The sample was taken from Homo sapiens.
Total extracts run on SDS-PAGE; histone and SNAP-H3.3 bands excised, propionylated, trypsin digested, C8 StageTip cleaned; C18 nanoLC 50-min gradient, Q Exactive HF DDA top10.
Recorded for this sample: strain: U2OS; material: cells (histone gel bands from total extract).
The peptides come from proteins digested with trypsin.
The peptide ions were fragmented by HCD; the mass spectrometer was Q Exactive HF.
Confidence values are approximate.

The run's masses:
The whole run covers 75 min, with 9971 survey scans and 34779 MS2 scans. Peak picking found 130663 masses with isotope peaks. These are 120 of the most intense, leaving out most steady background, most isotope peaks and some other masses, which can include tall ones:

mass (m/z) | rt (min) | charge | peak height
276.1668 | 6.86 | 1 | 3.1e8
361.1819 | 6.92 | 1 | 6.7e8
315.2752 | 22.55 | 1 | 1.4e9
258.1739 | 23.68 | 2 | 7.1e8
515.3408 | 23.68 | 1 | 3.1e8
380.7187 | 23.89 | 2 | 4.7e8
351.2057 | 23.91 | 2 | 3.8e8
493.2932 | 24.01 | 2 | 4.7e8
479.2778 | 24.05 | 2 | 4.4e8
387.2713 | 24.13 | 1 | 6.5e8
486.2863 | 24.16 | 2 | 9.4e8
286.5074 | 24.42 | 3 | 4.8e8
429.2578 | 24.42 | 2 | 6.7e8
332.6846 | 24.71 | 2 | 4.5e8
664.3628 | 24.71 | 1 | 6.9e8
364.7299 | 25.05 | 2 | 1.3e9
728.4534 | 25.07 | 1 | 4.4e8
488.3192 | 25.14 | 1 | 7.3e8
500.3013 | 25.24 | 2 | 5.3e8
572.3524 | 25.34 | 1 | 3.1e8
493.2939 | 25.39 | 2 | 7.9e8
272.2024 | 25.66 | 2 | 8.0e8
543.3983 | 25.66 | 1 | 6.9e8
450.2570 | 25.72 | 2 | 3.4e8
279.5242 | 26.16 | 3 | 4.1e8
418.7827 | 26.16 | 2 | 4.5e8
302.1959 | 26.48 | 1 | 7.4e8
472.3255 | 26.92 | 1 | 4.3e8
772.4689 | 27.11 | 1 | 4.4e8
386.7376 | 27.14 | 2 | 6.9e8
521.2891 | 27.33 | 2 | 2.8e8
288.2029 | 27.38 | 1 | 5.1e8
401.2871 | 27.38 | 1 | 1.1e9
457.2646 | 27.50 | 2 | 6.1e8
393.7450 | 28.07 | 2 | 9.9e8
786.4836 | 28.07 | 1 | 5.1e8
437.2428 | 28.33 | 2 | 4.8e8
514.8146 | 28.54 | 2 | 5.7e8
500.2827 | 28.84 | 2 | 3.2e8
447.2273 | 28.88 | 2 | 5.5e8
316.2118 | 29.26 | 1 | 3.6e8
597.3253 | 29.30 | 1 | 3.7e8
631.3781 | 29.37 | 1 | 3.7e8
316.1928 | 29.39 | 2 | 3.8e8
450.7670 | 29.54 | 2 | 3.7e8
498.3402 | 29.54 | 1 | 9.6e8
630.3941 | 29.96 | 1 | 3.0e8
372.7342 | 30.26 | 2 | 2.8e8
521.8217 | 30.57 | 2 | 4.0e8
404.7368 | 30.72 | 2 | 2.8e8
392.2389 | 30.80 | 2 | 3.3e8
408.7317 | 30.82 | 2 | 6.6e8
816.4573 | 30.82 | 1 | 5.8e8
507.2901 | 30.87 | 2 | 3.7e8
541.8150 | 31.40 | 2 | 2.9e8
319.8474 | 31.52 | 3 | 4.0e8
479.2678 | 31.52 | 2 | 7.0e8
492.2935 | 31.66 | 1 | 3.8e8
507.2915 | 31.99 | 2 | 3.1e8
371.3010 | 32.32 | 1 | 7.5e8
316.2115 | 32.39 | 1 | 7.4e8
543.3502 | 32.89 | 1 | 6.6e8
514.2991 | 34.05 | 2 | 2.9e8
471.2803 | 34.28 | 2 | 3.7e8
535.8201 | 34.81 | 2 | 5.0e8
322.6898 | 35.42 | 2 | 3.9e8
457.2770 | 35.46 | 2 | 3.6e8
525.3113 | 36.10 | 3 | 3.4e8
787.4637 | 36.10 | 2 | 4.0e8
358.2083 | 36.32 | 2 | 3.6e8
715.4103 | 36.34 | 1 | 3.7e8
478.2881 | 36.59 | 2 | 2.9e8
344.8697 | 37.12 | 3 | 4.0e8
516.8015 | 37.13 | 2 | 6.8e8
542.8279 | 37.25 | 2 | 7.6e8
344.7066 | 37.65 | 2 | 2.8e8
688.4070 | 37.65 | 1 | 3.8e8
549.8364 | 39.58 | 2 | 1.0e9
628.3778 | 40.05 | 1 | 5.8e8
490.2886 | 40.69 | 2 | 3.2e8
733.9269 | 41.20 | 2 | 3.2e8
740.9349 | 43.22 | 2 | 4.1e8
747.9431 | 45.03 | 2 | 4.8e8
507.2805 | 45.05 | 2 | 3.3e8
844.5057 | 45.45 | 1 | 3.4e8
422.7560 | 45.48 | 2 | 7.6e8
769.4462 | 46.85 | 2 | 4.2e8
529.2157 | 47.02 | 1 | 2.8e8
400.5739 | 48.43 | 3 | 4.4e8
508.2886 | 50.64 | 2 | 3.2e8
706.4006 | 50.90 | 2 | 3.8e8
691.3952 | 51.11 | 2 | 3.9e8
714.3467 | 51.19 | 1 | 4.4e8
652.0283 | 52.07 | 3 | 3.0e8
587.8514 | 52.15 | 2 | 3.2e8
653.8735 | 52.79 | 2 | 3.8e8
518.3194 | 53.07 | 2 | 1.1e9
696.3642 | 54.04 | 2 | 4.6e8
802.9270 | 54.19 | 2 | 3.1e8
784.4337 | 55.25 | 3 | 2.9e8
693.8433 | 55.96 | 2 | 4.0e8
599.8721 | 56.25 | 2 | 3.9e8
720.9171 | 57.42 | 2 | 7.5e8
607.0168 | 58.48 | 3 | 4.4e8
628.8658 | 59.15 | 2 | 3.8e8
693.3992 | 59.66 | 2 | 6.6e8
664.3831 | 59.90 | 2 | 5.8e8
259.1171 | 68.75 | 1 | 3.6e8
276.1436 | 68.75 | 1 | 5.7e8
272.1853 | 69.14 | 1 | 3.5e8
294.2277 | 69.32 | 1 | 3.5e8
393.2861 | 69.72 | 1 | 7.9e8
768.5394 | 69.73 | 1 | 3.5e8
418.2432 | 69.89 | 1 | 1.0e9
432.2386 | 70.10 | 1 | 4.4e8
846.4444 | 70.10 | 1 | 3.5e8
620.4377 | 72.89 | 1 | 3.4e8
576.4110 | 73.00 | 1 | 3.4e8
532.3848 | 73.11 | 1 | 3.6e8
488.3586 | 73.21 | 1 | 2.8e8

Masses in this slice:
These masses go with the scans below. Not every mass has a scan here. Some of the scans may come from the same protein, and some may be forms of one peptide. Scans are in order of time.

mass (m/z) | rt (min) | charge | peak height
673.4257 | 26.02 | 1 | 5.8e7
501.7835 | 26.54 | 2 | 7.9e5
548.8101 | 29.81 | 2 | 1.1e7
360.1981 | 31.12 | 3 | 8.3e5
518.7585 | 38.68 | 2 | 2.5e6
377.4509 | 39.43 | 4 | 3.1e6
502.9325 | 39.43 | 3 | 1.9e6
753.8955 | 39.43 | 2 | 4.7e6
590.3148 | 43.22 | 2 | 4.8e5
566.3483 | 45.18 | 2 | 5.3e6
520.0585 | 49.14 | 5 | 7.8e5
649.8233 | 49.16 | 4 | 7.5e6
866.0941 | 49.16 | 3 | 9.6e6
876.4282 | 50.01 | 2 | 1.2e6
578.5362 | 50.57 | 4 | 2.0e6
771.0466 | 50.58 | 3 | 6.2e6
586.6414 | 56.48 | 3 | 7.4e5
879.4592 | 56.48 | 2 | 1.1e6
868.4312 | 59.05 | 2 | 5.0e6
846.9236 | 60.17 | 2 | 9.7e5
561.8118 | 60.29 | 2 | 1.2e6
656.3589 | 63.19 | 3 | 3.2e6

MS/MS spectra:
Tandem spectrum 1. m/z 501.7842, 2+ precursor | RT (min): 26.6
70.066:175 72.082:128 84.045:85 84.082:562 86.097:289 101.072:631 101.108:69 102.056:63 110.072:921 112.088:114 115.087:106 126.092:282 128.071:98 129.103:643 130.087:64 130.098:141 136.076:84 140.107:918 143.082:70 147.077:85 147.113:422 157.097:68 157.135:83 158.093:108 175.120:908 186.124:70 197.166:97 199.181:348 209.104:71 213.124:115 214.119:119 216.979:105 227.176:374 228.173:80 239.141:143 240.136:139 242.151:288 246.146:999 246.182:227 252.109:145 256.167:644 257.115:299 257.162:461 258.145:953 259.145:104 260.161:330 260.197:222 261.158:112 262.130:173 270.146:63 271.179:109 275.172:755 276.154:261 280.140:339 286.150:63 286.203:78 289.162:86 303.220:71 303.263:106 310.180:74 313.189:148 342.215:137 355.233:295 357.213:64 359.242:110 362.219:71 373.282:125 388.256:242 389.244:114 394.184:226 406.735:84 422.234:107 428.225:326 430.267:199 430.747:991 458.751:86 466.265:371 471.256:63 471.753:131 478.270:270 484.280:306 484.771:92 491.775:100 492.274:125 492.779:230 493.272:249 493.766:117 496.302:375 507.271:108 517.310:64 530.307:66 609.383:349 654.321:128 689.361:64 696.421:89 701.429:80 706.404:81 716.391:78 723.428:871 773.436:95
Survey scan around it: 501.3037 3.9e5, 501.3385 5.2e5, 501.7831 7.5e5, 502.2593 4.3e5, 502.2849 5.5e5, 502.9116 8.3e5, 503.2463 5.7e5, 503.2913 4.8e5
Labelled peaks: y1 = 175.120, y2 = 359.242, y3 = 496.302, y4 = 609.383, y5 = 723.428, y5++ = 362.219, y6++ = 430.747, y7++ = 466.265, b2 = 143.082, b3 = 280.140, b4 = 394.184, b5 = 507.271, y1-NH3 = 158.093, y2-NH3 = 342.215, y5-NH3 = 706.404, y6-NH3++ = 422.234, b3-H2O = 262.130, a2 = 115.087, precursor-H2O++ = 492.779, precursor-NH3++ = 493.272, imm. L/I = 86.097, imm. H = 110.072, imm. R-NH3 = 112.088
Peptide candidates:
1. AAHNIHK[Propionyl]R 90%
Source protein: Bargin (BARGIN, Q6ZT62) (or a close relative)

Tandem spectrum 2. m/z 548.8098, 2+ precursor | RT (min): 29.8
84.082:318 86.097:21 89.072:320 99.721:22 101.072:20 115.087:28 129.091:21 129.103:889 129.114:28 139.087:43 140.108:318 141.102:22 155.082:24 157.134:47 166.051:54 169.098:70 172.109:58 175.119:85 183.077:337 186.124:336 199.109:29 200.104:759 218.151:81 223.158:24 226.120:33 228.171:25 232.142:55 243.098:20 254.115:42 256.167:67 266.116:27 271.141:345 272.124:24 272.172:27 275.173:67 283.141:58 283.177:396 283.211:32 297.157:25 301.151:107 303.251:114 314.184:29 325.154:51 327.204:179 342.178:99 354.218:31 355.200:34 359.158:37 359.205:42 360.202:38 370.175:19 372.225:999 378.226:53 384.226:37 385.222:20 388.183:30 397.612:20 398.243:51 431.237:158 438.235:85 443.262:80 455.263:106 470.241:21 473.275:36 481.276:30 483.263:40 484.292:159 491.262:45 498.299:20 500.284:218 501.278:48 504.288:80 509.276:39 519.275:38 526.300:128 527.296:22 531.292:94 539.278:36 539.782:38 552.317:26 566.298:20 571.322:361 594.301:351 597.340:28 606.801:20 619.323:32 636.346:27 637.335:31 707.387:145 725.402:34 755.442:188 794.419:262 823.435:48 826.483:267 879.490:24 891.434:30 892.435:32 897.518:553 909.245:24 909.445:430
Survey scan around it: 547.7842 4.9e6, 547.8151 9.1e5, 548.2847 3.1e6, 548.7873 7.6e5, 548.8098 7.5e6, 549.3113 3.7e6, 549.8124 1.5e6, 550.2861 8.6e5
Labelled peaks: y2 = 218.151, y3 = 275.173, y4 = 372.225, y5 = 443.262, y6 = 500.284, y7 = 571.322, y8 = 755.442, y8++ = 378.226, y9 = 826.483, y10 = 897.518, b2 = 200.104, b3 = 271.141, b4 = 342.178, b5 = 526.300, b6 = 597.340, b8 = 725.402, b11++ = 504.288, y4-NH3 = 355.200, y6-NH3 = 483.263, b2-NH3 = 183.077, b3-NH3 = 254.115, b4-NH3 = 325.154, b5-NH3 = 509.276, b7-H2O = 636.346, b7-NH3 = 637.335, b8-H2O = 707.387, b10-H2O++ = 431.237, a2 = 172.109, a4 = 314.184, internal-AP-CO = 141.102, internal-PG = 155.082, internal-AP = 169.098, internal-GK = 186.124, internal-GAP = 226.120, internal-AK[Propionyl]-CO = 228.171, internal-AK[Propionyl] = 256.167, internal-GAPG = 283.141, internal-PGK = 283.177, internal-AGAP = 297.157, internal-AAK[Propionyl] = 327.204, internal-AK[Propionyl]AG = 384.226, internal-AAK[Propionyl]A = 398.243, internal-QAAK[Propionyl] = 455.263, imm. K-NH3 = 84.082, imm. Q = 101.072
Peptide candidates:
1. AQAAK[Propionyl]AGAPGKA 90%
Source protein: Prefoldin subunit 6 (PFDN6, O15212)

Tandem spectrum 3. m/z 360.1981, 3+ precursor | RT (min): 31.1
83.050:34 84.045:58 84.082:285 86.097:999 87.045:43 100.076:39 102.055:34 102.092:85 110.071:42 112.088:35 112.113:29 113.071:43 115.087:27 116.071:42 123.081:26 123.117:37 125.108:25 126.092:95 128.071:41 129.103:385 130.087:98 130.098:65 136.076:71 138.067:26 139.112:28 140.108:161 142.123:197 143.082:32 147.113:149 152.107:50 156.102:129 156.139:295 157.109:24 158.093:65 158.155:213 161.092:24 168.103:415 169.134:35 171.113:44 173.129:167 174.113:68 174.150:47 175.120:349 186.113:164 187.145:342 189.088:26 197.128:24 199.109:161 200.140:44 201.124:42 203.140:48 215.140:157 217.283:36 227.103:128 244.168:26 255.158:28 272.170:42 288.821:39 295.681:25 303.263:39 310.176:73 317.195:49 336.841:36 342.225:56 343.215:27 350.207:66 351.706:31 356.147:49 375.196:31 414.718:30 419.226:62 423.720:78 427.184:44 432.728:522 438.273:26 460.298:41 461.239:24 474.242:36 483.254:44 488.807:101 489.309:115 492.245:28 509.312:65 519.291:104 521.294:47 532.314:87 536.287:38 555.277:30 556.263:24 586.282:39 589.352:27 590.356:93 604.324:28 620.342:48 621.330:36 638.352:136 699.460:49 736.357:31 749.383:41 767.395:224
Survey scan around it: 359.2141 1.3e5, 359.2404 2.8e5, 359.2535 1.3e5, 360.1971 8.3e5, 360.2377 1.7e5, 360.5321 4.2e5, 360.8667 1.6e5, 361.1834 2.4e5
Labelled peaks: y1 = 147.113, y2 = 310.176, y3 = 438.273, y4 = 509.312, y4++ = 255.158, y5 = 638.352, y6 = 767.395, y7++ = 432.728, y7+++ = 288.821, y8++ = 483.254, b2 = 215.140, y1-H2O = 129.103, y1-NH3 = 130.087, y5-H2O = 620.342, y5-NH3 = 621.330, y6-H2O = 749.383, y6-H2O++ = 375.196, y7-H2O++ = 423.720, y8-H2O++ = 474.242, b2-H2O = 197.128, a2 = 187.145, internal-PEE = 356.147, internal-PEEA = 427.184, internal-EAKY = 492.245, internal-PEEAK = 555.277, imm. E-H2O = 84.045, imm. K-NH3 = 84.082, imm. L/I = 86.097, imm. E = 102.055, imm. Y = 136.076
Peptide candidates:
1. ITPEEAKYK 99%
Source protein: Small ribosomal subunit protein eS4, X isoform (RPS4X, P62701)

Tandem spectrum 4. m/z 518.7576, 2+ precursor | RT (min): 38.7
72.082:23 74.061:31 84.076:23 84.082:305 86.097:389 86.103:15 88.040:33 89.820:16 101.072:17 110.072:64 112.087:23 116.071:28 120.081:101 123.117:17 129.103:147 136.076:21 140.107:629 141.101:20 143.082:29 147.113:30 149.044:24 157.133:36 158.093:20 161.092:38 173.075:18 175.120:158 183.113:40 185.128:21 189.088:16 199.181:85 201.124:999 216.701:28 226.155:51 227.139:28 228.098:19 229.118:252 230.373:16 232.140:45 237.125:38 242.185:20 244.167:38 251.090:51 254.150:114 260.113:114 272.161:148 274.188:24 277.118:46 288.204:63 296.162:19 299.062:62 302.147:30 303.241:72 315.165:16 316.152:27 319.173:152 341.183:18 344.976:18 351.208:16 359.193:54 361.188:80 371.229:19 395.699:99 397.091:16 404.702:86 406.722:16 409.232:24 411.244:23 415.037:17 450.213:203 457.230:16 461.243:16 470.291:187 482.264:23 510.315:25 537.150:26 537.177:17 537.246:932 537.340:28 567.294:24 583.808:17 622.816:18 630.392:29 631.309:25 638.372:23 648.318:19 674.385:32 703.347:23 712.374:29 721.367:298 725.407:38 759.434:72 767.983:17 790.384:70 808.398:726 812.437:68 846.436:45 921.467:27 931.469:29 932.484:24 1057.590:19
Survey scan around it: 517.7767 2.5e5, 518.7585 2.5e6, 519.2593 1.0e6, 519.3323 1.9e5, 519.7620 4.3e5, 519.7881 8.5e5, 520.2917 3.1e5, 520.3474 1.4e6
Labelled peaks: y1 = 175.120, y2 = 232.140, y3 = 319.173, y4 = 450.213, y5 = 537.246, y6 = 721.367, y6++ = 361.188, y7 = 808.398, y7++ = 404.702, y8++ = 461.243, b2 = 229.118, b3 = 316.152, y1-NH3 = 158.093, y3-NH3 = 302.147, y6-H2O = 703.347, y7-H2O = 790.384, y7-H2O++ = 395.699, b4-H2O = 482.264, a1 = 88.040, a2 = 201.124, internal-SK[Propionyl]-CO = 244.167, internal-SK[Propionyl]-H2O = 254.150, internal-SK[Propionyl] = 272.161, internal-SK[Propionyl]S-H2O = 341.183, internal-SK[Propionyl]S = 359.193, imm. L/I = 86.097, imm. R-NH3 = 112.087
Peptide candidates:
1. DLSK[Propionyl]SMSGR 90%
Source protein: Prefoldin subunit 6 (PFDN6, O15212)

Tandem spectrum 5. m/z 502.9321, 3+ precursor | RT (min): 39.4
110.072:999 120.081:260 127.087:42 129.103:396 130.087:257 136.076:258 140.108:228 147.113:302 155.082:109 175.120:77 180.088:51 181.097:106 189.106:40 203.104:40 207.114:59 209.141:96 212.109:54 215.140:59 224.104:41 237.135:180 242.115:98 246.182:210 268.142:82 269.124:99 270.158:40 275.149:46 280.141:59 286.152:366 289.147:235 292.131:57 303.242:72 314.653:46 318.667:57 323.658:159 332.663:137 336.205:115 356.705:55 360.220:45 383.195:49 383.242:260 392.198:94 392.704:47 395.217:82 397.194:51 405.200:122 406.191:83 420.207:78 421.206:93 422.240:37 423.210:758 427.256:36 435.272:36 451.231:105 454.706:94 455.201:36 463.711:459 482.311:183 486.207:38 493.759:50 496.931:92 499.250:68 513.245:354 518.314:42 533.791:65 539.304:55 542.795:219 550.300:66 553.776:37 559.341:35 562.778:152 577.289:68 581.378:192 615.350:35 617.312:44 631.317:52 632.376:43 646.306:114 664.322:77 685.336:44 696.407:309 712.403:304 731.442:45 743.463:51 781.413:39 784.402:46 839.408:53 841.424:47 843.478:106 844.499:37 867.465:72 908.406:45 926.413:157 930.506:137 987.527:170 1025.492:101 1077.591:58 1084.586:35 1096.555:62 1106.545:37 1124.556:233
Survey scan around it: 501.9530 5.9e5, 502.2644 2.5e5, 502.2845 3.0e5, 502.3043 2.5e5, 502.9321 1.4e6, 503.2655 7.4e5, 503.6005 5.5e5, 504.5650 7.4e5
Labelled peaks: y1 = 147.113, y2 = 246.182, y3 = 383.242, y4 = 482.311, y5 = 581.378, y6 = 696.407, y7 = 843.478, y7++ = 422.240, y8 = 930.506, y9 = 987.527, y10 = 1084.586, y10++ = 542.795, b2 = 286.152, b3 = 423.210, b3++ = 212.109, b5 = 577.289, b5++ = 289.147, b6 = 664.322, b6++ = 332.663, b8 = 926.413, b8++ = 463.711, b9 = 1025.492, b9++ = 513.245, b10 = 1124.556, b10++ = 562.778, b11++ = 631.317, y1-H2O = 129.103, y1-NH3 = 130.087, y10-H2O++ = 533.791, b2-H2O = 268.142, b2-NH3 = 269.124, b3-H2O = 405.200, b3-H2O++ = 203.104, b5-H2O++ = 280.141, b6-H2O = 646.306, b6-H2O++ = 323.658, b7-H2O++ = 397.194, b8-H2O = 908.406, b8-H2O++ = 454.706, b8-NH3++ = 455.201, b10-H2O = 1106.545, b10-H2O++ = 553.776, a3 = 395.217, a10 = 1096.555, precursor-H2O+++ = 496.931, internal-PG-CO = 127.087, internal-PG = 155.082, internal-VH-CO = 209.141, internal-PGS-H2O = 224.104, internal-VH = 237.135, internal-PGS = 242.115, internal-GSF = 292.131, internal-VVH = 336.205, internal-VVHV = 435.272, internal-DVVH = 451.231, imm. H = 110.072, imm. F = 120.081
Peptide candidates:
1. ERHPGSFDVVHVK 99%
Source protein: Small ribosomal subunit protein eS4, X isoform (RPS4X, P62701) (or a close relative)

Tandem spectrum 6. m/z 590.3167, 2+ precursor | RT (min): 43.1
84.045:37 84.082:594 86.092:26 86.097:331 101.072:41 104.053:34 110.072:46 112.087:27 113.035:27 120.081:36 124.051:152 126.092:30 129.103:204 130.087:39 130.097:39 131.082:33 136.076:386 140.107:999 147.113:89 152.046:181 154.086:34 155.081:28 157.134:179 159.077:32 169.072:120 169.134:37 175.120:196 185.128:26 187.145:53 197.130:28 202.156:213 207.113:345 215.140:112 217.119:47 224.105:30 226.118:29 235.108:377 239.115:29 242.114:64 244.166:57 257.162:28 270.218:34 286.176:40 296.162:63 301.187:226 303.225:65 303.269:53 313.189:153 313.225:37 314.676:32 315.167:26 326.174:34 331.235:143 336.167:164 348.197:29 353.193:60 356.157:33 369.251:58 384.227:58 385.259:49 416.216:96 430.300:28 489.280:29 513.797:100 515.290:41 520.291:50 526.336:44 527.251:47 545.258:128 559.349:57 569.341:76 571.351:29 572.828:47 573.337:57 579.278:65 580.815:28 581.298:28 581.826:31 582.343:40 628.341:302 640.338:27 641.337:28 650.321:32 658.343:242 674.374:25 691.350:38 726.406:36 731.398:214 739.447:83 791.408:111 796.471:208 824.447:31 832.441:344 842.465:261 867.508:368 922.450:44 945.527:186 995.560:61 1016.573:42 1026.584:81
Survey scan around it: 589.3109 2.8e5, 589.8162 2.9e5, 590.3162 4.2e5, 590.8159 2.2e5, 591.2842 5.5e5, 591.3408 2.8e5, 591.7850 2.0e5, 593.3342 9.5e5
Labelled peaks: y1 = 147.113, y2 = 331.235, y3 = 430.300, y4 = 559.349, y5 = 674.374, y6 = 731.398, y7 = 832.441, y8 = 945.527, y9 = 1016.573, b2 = 235.108, b3 = 348.197, y1-H2O = 129.103, y1-NH3 = 130.087, y2-H2O = 313.225, a2 = 207.113, internal-ALT = 286.176, imm. E-H2O = 84.045, imm. K-NH3 = 84.082, imm. L/I = 86.097, imm. Y = 136.076
Peptide candidates:
1. YALTGDEVK[Propionyl]K 90%
Source protein: Small ribosomal subunit protein eS4, X isoform (RPS4X, P62701) (or a close relative)

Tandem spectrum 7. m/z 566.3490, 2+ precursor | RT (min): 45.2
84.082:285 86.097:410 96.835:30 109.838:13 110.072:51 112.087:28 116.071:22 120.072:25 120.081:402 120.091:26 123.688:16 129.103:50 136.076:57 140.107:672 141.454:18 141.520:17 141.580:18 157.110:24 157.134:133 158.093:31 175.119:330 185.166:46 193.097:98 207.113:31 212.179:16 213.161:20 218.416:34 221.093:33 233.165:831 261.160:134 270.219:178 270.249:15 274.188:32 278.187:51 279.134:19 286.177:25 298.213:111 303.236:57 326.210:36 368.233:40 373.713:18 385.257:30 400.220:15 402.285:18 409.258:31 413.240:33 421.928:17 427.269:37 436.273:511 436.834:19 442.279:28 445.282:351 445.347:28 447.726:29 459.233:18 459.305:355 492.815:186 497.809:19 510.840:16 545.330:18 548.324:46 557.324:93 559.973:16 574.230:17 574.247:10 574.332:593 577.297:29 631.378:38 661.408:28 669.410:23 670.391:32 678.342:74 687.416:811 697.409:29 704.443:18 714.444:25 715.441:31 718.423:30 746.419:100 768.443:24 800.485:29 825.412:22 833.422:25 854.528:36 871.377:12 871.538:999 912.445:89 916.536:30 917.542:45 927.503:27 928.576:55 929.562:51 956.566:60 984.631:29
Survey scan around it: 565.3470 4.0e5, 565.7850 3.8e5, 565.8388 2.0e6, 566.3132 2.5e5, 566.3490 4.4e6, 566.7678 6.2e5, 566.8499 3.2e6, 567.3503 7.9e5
Labelled peaks: y1 = 175.119, y2 = 274.188, y3 = 402.285, y4 = 459.305, y5 = 574.332, y6 = 687.416, y7 = 871.538, y7++ = 436.273, y8 = 984.631, y8++ = 492.815, b2 = 261.160, b3 = 445.282, y1-H2O = 157.110, y1-NH3 = 158.093, y3-NH3 = 385.257, y4-NH3 = 442.279, y6-H2O = 669.410, y6-NH3 = 670.391, b3-H2O = 427.269, a2 = 233.165, internal-IK[Propionyl]-CO = 270.219, internal-IK[Propionyl] = 298.213, internal-DGKV = 400.220, internal-K[Propionyl]ID = 413.240, imm. K-NH3 = 84.082, imm. L/I = 86.097, imm. R-NH3 = 112.087, imm. F = 120.081
Peptide candidates:
1. FIK[Propionyl]IDGKVR 45%
2. FLK[Propionyl]IDGKVR 45%
Source protein: Small ribosomal subunit protein eS4, X isoform (RPS4X, P62701) (or a close relative)

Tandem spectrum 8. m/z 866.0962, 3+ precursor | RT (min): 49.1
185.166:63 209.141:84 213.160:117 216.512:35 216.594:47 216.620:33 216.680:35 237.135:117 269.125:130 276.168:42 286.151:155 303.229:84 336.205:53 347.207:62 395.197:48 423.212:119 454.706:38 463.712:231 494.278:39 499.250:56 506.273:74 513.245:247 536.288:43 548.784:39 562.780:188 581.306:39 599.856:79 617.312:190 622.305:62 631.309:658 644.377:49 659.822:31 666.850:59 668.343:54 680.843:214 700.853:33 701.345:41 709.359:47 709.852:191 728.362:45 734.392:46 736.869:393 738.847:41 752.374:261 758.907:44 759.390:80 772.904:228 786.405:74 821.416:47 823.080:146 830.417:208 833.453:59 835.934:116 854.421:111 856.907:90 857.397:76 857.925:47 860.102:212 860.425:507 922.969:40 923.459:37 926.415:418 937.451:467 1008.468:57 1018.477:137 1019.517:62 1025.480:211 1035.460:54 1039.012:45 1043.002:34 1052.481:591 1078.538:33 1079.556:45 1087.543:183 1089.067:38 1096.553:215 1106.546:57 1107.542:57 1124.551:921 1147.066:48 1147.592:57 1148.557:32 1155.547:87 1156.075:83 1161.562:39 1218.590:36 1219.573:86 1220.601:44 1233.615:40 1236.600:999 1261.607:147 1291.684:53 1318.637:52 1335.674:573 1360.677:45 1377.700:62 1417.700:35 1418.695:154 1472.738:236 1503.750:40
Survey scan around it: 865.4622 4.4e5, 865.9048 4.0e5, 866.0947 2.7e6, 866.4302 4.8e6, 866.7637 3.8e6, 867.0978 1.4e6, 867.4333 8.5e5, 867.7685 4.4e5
Relative to scan 5, the neutral mass is about 1089.49 Da heavier. Recurring here: scan 5's b3, b8, b8++, b9, b9++, b10, b10++ and b11++. Shifted by that mass, divided by the ion's charge: scan 5's y1 to 1236.600 (y11 here), y2 to 1335.674 (y12 here), y3 to 1472.738 (y13 here), y10++ to 1087.543 (y20++ here).
Labelled peaks: y2 = 276.168, y3 = 347.207, y4 = 494.278, y5 = 581.306, y7 = 752.374, y9 = 937.451, y10 = 1052.481, y11 = 1236.600, y12 = 1335.674, y12++ = 668.343, y13 = 1472.738, y13++ = 736.869, y14++ = 786.405, y15++ = 835.934, y19++ = 1039.012, y20++ = 1087.543, y21++ = 1156.075, y22+++ = 823.080, b2 = 286.151, b3 = 423.212, b8 = 926.415, b8++ = 463.712, b9 = 1025.480, b9++ = 513.245, b10 = 1124.551, b10++ = 562.780, b11 = 1261.607, b11++ = 631.309, b12 = 1360.677, b12++ = 680.843, b13++ = 772.904, b14++ = 830.417, b16++ = 922.969, y10-NH3 = 1035.460, y11-H2O = 1218.590, y11-NH3 = 1219.573, y12-NH3 = 1318.637, y12-NH3++ = 659.822, y13-NH3++ = 728.362, y20-H2O++ = 1078.538, y21-H2O++ = 1147.066, b2-NH3 = 269.125, b8-H2O++ = 454.706, b10-H2O = 1106.546, b10-NH3 = 1107.542, b11-H2O++ = 622.305, b14-H2O++ = 821.416, b19-H2O++ = 1043.002, a10 = 1096.553, a11 = 1233.615, precursor-H2O+++ = 860.102, precursor-NH3+++ = 860.425, internal-VH-CO = 209.141, internal-VH = 237.135, internal-VVH = 336.205, internal-HVK[Propionyl]D = 536.288
Peptide candidates:
1. ERHPGSFDVVHVK[Propionyl]DANGNSFATR 90%
Source protein: Small ribosomal subunit protein eS4, X isoform (RPS4X, P62701) (or a close relative)

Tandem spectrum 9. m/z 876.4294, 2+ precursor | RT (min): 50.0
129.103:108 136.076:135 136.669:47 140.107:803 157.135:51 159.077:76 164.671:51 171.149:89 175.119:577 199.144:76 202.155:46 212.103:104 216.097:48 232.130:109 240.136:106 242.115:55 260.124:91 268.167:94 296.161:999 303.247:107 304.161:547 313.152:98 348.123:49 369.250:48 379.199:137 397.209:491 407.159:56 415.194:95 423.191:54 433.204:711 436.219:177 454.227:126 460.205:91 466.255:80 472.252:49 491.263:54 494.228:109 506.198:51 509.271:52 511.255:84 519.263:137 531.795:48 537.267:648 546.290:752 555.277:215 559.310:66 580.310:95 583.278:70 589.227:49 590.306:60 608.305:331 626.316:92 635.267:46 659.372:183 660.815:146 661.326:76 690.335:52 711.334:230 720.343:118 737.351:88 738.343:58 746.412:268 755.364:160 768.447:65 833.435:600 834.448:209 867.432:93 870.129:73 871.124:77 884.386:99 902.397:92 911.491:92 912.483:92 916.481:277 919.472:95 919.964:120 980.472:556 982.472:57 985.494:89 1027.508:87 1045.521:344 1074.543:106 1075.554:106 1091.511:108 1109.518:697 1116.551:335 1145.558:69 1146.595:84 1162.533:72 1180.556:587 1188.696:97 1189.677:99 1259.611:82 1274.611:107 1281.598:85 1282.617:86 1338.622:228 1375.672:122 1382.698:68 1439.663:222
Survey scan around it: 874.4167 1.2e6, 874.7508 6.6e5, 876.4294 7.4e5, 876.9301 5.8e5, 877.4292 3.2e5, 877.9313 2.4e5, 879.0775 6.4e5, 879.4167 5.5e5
Labelled peaks: y1 = 175.119, y2 = 304.161, y3 = 433.204, y4 = 546.290, y5 = 659.372, y6 = 746.412, y7 = 833.435, y8 = 980.472, y9 = 1109.518, y10 = 1180.556, y11 = 1281.598, y12 = 1338.622, y13 = 1439.663, y13++ = 720.343, y3-H2O = 415.194, y9-CH4SO = 1045.521, y9-H2O = 1091.511, y10-CH4SO = 1116.551, y10-H2O = 1162.533, y12-H2O++ = 660.815, y13-CH4SO = 1375.672, y13-H2O++ = 711.334, b2-NH3 = 296.161, b3-NH3 = 397.209, b4-NH3 = 454.227, b5-NH3 = 555.277, b6-NH3 = 626.316, b7-NH3 = 755.364, b8-NH3 = 902.397, precursor-H2O++ = 867.432, internal-TG = 159.077, internal-TGT-H2O = 242.115, internal-TGT = 260.124, internal-AEM[Oxidation] = 348.123
Peptide candidates:
1. QK[Propionyl]TGTAEM[Oxidation]SSILEER 90%
Source protein: ATP synthase F(1) complex subunit alpha, mitochondrial (ATP5F1A, P25705)

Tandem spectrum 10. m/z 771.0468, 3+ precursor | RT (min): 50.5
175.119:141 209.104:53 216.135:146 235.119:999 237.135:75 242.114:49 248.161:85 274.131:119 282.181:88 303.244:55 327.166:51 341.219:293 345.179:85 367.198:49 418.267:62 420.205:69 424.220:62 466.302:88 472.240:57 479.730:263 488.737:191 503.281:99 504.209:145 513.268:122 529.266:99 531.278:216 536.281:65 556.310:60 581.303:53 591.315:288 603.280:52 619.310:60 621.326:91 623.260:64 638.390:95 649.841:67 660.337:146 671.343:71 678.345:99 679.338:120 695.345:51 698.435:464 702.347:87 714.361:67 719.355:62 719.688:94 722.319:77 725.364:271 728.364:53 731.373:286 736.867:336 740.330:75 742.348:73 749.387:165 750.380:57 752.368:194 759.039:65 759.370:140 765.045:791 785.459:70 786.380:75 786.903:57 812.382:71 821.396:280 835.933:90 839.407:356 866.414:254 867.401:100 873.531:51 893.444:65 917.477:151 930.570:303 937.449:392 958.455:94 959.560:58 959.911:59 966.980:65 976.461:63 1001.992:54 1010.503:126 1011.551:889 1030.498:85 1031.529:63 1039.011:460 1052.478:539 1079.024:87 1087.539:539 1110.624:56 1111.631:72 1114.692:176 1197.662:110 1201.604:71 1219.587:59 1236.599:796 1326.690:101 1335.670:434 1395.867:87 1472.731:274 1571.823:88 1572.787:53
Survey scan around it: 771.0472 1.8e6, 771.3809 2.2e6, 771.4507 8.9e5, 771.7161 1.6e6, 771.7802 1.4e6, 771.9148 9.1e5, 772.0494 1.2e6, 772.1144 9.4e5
Compared with scan 8, this peptide measures about 285.15 Da lighter. The peaks in common include scan 8's y10, y11, y12, y13, y13++, y15++, y19++ and y20++. Moved by the same mass, divided by the ion's charge: scan 8's b9 to 740.330 (b7 here), b10 to 839.407 (b8 here), b10++ to 420.205 (b8++ here), b11 to 976.461 (b9 here), b11++ to 488.737 (b9++ here).
Labelled peaks: y1 = 175.119, y5 = 581.303, y6 = 695.345, y7 = 752.368, y8 = 866.414, y9 = 937.449, y10 = 1052.478, y11 = 1236.599, y12 = 1335.670, y13 = 1472.731, y13++ = 736.867, y15++ = 835.933, y16++ = 893.444, y17++ = 966.980, y18++ = 1010.503, y19++ = 1039.011, y20++ = 1087.539, y20+++ = 725.364, b2 = 235.119, b7 = 740.330, b8 = 839.407, b8++ = 420.205, b9 = 976.461, b9++ = 488.737, y11-NH3 = 1219.587, y13-NH3++ = 728.364, y18-NH3++ = 1001.992, y19-NH3++ = 1030.498, y20-NH3++ = 1079.024, b3-H2O = 274.131, b6-H2O = 623.260, b7-H2O = 722.319, b8-H2O = 821.396, b9-H2O = 958.455, b9-H2O++ = 479.730, b10-H2O++ = 529.266, b11-H2O++ = 621.326, b12-NH3++ = 679.338, b13-H2O++ = 714.361, precursor-H2O+++ = 765.045, internal-VH = 237.135, internal-PGS = 242.114, internal-PGSFD = 504.209, internal-HVK[Propionyl]D = 536.281, internal-PGSFDV = 603.280
Peptide candidates:
1. HPGSFDVVHVK[Propionyl]DANGNSFATR 90%
Source protein: Small ribosomal subunit protein eS4, X isoform (RPS4X, P62701) (or a close relative)

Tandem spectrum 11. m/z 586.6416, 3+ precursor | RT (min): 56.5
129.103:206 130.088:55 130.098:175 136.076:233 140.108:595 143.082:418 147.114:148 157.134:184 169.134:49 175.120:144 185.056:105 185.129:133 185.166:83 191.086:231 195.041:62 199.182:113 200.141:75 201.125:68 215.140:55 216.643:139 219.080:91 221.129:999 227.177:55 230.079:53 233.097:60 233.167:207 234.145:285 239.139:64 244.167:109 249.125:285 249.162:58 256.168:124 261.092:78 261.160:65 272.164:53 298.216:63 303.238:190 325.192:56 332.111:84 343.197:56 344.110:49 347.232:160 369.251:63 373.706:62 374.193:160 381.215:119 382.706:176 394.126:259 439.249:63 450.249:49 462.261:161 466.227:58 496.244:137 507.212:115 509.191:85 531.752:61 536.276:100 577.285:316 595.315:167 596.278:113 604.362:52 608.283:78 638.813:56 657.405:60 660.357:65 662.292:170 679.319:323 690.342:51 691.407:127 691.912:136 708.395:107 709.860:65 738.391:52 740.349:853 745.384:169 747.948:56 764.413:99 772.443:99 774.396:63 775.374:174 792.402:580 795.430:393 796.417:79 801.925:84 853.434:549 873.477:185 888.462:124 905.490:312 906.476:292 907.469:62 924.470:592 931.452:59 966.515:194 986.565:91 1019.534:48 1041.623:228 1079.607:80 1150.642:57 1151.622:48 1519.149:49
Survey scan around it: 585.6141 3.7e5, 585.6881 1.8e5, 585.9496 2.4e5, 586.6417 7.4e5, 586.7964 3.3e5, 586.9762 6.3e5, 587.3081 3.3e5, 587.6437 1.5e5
Labelled peaks: y1 = 147.114, y2 = 234.145, y3 = 347.232, y4 = 462.261, y5 = 577.285, y6 = 740.349, y7 = 853.434, y8 = 966.515, y9 = 1079.607, y10 = 1150.642, b2 = 230.079, b5 = 608.283, b6 = 679.319, b7 = 792.402, b8 = 905.490, y1-H2O = 129.103, y1-NH3 = 130.088, b6-NH3 = 662.292, b7-H2O = 774.396, b7-NH3 = 775.374, b8-NH3 = 888.462, a7 = 764.413, internal-ALI = 298.216, internal-YDD = 394.126, internal-GK[Propionyl]HA = 450.249, internal-IYDD = 507.212, imm. Y = 136.076
Peptide candidates:
1. DNGK[Propionyl]HALIIYDDLSK 90%
Source protein: ATP synthase F(1) complex subunit alpha, mitochondrial (ATP5F1A, P25705)

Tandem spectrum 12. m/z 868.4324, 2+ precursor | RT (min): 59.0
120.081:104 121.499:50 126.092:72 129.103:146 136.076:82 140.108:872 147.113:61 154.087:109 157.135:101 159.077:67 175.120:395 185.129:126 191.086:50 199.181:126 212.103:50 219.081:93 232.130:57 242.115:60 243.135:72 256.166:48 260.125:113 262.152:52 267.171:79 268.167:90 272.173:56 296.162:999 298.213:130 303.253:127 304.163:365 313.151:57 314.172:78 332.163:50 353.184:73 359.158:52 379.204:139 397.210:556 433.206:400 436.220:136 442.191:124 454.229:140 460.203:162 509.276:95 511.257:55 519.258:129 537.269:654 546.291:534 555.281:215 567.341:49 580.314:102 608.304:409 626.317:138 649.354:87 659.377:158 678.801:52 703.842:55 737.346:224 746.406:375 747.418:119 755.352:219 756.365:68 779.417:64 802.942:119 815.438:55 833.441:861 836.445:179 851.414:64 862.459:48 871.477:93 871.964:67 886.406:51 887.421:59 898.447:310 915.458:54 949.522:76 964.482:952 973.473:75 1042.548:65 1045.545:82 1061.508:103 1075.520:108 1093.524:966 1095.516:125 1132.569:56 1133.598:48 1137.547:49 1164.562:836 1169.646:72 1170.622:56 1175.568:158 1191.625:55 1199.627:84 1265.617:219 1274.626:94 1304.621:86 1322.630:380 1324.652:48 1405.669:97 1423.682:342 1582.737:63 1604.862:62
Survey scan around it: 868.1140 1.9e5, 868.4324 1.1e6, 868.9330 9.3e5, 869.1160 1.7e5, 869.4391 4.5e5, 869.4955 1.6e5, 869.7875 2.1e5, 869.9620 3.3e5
Compared with scan 9, this peptide measures about 15.99 Da lighter. The peaks in common include scan 9's y1, y2, y3, y4, y5, y6 and y7. Moved by the same mass: scan 9's y8 to 964.482, y9 to 1093.524, y10 to 1164.562, y11 to 1265.617, y12 to 1322.630.
Labelled peaks: y1 = 175.120, y2 = 304.163, y3 = 433.206, y4 = 546.291, y5 = 659.377, y6 = 746.406, y7 = 833.441, y8 = 964.482, y9 = 1093.524, y10 = 1164.562, y11 = 1265.617, y12 = 1322.630, y13 = 1423.682, y9-H2O = 1075.520, y12-H2O = 1304.621, y13-H2O = 1405.669, b2-NH3 = 296.162, b3-NH3 = 397.210, b4-NH3 = 454.229, b5-NH3 = 555.281, b6-NH3 = 626.317, b8-NH3 = 886.406, internal-TG = 159.077, internal-MS-CO = 191.086, internal-MS = 219.081, internal-TGT-H2O = 242.115, internal-LE = 243.135, internal-TGT = 260.125, internal-GTAE = 359.158
Peptide candidates:
1. QK[Propionyl]TGTAEMSSILEER 90%
Source protein: ATP synthase F(1) complex subunit alpha, mitochondrial (ATP5F1A, P25705)

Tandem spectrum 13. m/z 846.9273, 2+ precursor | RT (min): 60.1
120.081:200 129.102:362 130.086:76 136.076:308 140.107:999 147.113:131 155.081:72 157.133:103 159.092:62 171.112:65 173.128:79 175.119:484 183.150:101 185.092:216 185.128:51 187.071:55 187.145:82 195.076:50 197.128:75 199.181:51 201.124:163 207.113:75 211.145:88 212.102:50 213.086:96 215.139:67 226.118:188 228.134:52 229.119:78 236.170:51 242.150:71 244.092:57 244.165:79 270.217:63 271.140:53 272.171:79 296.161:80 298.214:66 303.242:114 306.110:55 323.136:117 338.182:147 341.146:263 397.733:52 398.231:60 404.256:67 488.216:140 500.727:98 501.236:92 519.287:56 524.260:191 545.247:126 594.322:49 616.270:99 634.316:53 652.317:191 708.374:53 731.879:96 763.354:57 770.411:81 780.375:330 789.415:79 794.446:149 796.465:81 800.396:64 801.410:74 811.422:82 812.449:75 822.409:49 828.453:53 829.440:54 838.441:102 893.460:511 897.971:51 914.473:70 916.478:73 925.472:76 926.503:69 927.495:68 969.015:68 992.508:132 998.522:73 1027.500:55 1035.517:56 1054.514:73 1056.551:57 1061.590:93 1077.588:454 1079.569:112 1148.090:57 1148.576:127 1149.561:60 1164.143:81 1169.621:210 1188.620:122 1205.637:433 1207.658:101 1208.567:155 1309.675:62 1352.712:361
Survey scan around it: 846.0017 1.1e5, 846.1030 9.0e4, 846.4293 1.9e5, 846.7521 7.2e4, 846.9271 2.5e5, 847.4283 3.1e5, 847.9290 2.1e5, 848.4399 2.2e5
Labelled peaks: y1 = 175.119, y2 = 338.182, y3 = 524.260, y4 = 652.317, y5 = 780.375, y6 = 893.460, y7 = 1077.588, y8 = 1205.637, y9 = 1352.712, y11++ = 789.415, b2 = 213.086, b3 = 341.146, b4 = 488.216, b5 = 616.270, b6 = 800.396, y5-NH3 = 763.354, y8-NH3 = 1188.620, b2-H2O = 195.076, b3-H2O = 323.136, a2 = 185.092, internal-PQ = 226.118, internal-LQ = 242.150, internal-K[Propionyl]L-CO = 270.217, internal-K[Propionyl]L = 298.214, imm. F = 120.081, imm. Y = 136.076, imm. W = 159.092
Peptide candidates:
1. DPQFQK[Propionyl]LQQWYR 90%
Source protein: Glucose-6-phosphate isomerase (GPI, P06744)

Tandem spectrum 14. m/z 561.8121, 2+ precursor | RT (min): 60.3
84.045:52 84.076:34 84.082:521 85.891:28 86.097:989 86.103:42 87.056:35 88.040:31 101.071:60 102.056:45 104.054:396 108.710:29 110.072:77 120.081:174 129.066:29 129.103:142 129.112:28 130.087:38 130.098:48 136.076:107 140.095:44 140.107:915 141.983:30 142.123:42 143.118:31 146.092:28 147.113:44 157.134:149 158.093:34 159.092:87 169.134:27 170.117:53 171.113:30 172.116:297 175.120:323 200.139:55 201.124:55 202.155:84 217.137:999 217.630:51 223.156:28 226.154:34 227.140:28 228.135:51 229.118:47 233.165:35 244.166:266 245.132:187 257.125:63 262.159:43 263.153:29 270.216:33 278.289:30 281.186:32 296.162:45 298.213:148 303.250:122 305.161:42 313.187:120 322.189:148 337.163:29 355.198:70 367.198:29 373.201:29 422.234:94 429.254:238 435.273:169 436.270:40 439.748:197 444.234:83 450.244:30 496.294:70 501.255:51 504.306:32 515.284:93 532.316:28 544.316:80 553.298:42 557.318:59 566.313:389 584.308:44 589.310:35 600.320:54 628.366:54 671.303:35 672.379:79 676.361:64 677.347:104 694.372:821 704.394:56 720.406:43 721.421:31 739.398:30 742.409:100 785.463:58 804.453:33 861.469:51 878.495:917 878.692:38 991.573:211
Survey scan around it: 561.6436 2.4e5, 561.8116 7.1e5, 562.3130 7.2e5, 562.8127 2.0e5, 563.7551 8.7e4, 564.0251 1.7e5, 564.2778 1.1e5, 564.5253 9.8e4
Labelled peaks: y1 = 175.120, y2 = 322.189, y3 = 435.273, y4 = 566.313, y5 = 694.372, y6 = 878.495, y6++ = 439.748, y7 = 991.573, y7++ = 496.294, b2 = 245.132, b3 = 429.254, b4 = 557.318, y1-NH3 = 158.093, y2-NH3 = 305.161, y5-NH3 = 677.347, y6-NH3 = 861.469, a2 = 217.137, precursor-NH3++ = 553.298, internal-LK[Propionyl] = 298.213, internal-K[Propionyl]Q = 313.187, imm. Q-NH3 = 84.045, imm. L/I = 86.097, imm. Q = 101.071, imm. M = 104.054, imm. F = 120.081
Peptide candidates:
1. MLK[Propionyl]QMLFR 90%
Source protein: Proteasome subunit beta type-7 (PSMB7, Q99436)

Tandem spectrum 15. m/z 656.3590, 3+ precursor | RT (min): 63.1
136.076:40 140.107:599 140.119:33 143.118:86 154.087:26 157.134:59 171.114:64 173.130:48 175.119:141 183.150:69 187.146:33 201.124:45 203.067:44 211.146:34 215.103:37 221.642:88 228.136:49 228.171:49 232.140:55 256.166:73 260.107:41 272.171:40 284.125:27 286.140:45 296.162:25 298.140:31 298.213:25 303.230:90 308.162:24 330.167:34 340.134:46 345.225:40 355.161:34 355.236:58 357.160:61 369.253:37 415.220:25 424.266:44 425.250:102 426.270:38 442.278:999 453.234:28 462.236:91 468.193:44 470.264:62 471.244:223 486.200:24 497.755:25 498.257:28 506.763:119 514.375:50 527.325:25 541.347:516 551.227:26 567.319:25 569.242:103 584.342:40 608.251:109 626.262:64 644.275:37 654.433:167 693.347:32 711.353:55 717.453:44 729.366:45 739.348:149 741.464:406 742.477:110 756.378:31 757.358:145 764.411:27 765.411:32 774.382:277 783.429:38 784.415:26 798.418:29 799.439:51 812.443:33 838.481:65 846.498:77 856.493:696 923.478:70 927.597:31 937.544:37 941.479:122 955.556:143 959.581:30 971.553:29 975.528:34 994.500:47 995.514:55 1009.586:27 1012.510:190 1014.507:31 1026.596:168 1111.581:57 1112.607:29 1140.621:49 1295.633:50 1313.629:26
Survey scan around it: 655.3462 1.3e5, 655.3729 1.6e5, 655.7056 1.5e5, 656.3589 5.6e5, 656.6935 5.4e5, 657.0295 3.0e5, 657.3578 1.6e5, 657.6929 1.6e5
Labelled peaks: y1 = 175.119, y2 = 232.140, y3 = 345.225, y4 = 442.278, y4++ = 221.642, y5 = 541.347, y6 = 654.433, y7 = 741.464, y8 = 856.493, y9 = 955.556, y10 = 1026.596, b4 = 486.200, b6 = 644.275, b7 = 757.358, b8 = 941.479, b8++ = 471.244, b9 = 1012.510, b9++ = 506.763, b10 = 1111.581, b12 = 1313.629, y4-H2O = 424.266, y4-NH3 = 425.250, y8-H2O = 838.481, y9-H2O = 937.544, b3-H2O = 340.134, b4-H2O = 468.193, b5-H2O = 569.242, b6-H2O = 626.262, b7-H2O = 739.348, b8-H2O = 923.478, b8-H2O++ = 462.236, b9-H2O = 994.500, b9-H2O++ = 497.755, b12-H2O = 1295.633, a7 = 729.366, internal-GI-CO = 143.118, internal-GI = 171.114, internal-SL-CO = 173.130, internal-PI-CO = 183.150, internal-SL = 201.124, internal-DS = 203.067, internal-PI = 211.146, internal-VD = 215.103, internal-K[Propionyl]A-CO = 228.171, internal-K[Propionyl]A = 256.166, internal-MQ = 260.107, internal-AVD = 286.140, internal-IK[Propionyl] = 298.213, internal-GIK[Propionyl] = 355.236, internal-PMQ = 357.160, internal-IK[Propionyl]A = 369.253, internal-VDSL = 415.220, internal-GIK[Propionyl]A = 426.270, internal-K[Propionyl]AVD = 470.264, b9-H2O++ isotope = 498.257
Peptide candidates:
1. EPMQTGIK[Propionyl]AVDSLVPIGR 90%
Source protein: ATP synthase F(1) complex subunit alpha, mitochondrial (ATP5F1A, P25705)

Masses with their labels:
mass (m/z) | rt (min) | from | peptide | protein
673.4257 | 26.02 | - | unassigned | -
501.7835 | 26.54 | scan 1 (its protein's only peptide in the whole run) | AAHNIHK[Propionyl]R | BARGIN (or a close relative) (rests on one peptide)
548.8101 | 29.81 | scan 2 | AQAAK[Propionyl]AGAPGKA | PFDN6
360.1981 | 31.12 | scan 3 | ITPEEAKYK | RPS4X
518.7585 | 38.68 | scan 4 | DLSK[Propionyl]SMSGR | PFDN6
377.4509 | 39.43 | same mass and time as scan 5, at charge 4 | ERHPGSFDVVHVK | RPS4X (or a close relative)
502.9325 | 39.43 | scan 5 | ERHPGSFDVVHVK | RPS4X (or a close relative)
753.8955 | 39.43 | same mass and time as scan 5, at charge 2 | ERHPGSFDVVHVK | RPS4X (or a close relative)
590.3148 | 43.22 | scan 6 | YALTGDEVK[Propionyl]K | RPS4X (or a close relative)
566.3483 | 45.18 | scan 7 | FIK[Propionyl]IDGKVR (I or L uncertain) | RPS4X (or a close relative)
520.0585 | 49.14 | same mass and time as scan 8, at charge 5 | ERHPGSFDVVHVK[Propionyl]DANGNSFATR | RPS4X (or a close relative)
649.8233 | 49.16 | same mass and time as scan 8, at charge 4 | ERHPGSFDVVHVK[Propionyl]DANGNSFATR | RPS4X (or a close relative)
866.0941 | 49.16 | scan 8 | ERHPGSFDVVHVK[Propionyl]DANGNSFATR | RPS4X (or a close relative)
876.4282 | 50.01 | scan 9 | QK[Propionyl]TGTAEM[Oxidation]SSILEER | ATP5F1A
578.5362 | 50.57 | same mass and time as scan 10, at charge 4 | HPGSFDVVHVK[Propionyl]DANGNSFATR | RPS4X (or a close relative)
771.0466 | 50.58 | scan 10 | HPGSFDVVHVK[Propionyl]DANGNSFATR | RPS4X (or a close relative)
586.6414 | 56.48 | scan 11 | DNGK[Propionyl]HALIIYDDLSK | ATP5F1A
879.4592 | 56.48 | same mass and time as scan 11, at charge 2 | DNGK[Propionyl]HALIIYDDLSK | ATP5F1A
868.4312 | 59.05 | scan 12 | QK[Propionyl]TGTAEMSSILEER | ATP5F1A
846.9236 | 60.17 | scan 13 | DPQFQK[Propionyl]LQQWYR | GPI
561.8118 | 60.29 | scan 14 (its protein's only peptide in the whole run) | MLK[Propionyl]QMLFR | PSMB7 (rests on one peptide)
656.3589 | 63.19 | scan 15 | EPMQTGIK[Propionyl]AVDSLVPIGR | ATP5F1A

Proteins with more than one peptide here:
- Scans 2 and 4: 2 peptides of Prefoldin subunit 6 (PFDN6, O15212). These scans cover residues 22-30 and 118-129 of its 129 residues.
- Scans 3, 5, 6, 7, 8 and 10: 6 peptides of Small ribosomal subunit protein eS4, X isoform (RPS4X, P62701). These scans cover residues 54-63, 69-77, 114-122 and 199-221 of its 263 residues. 5 of the peptides could also come from a close relative.
- Scans 9, 11, 12 and 15: 3 peptides of ATP synthase F(1) complex subunit alpha, mitochondrial (ATP5F1A, P25705). These scans cover residues 44-58, 187-204 and 302-316 of its 553 residues.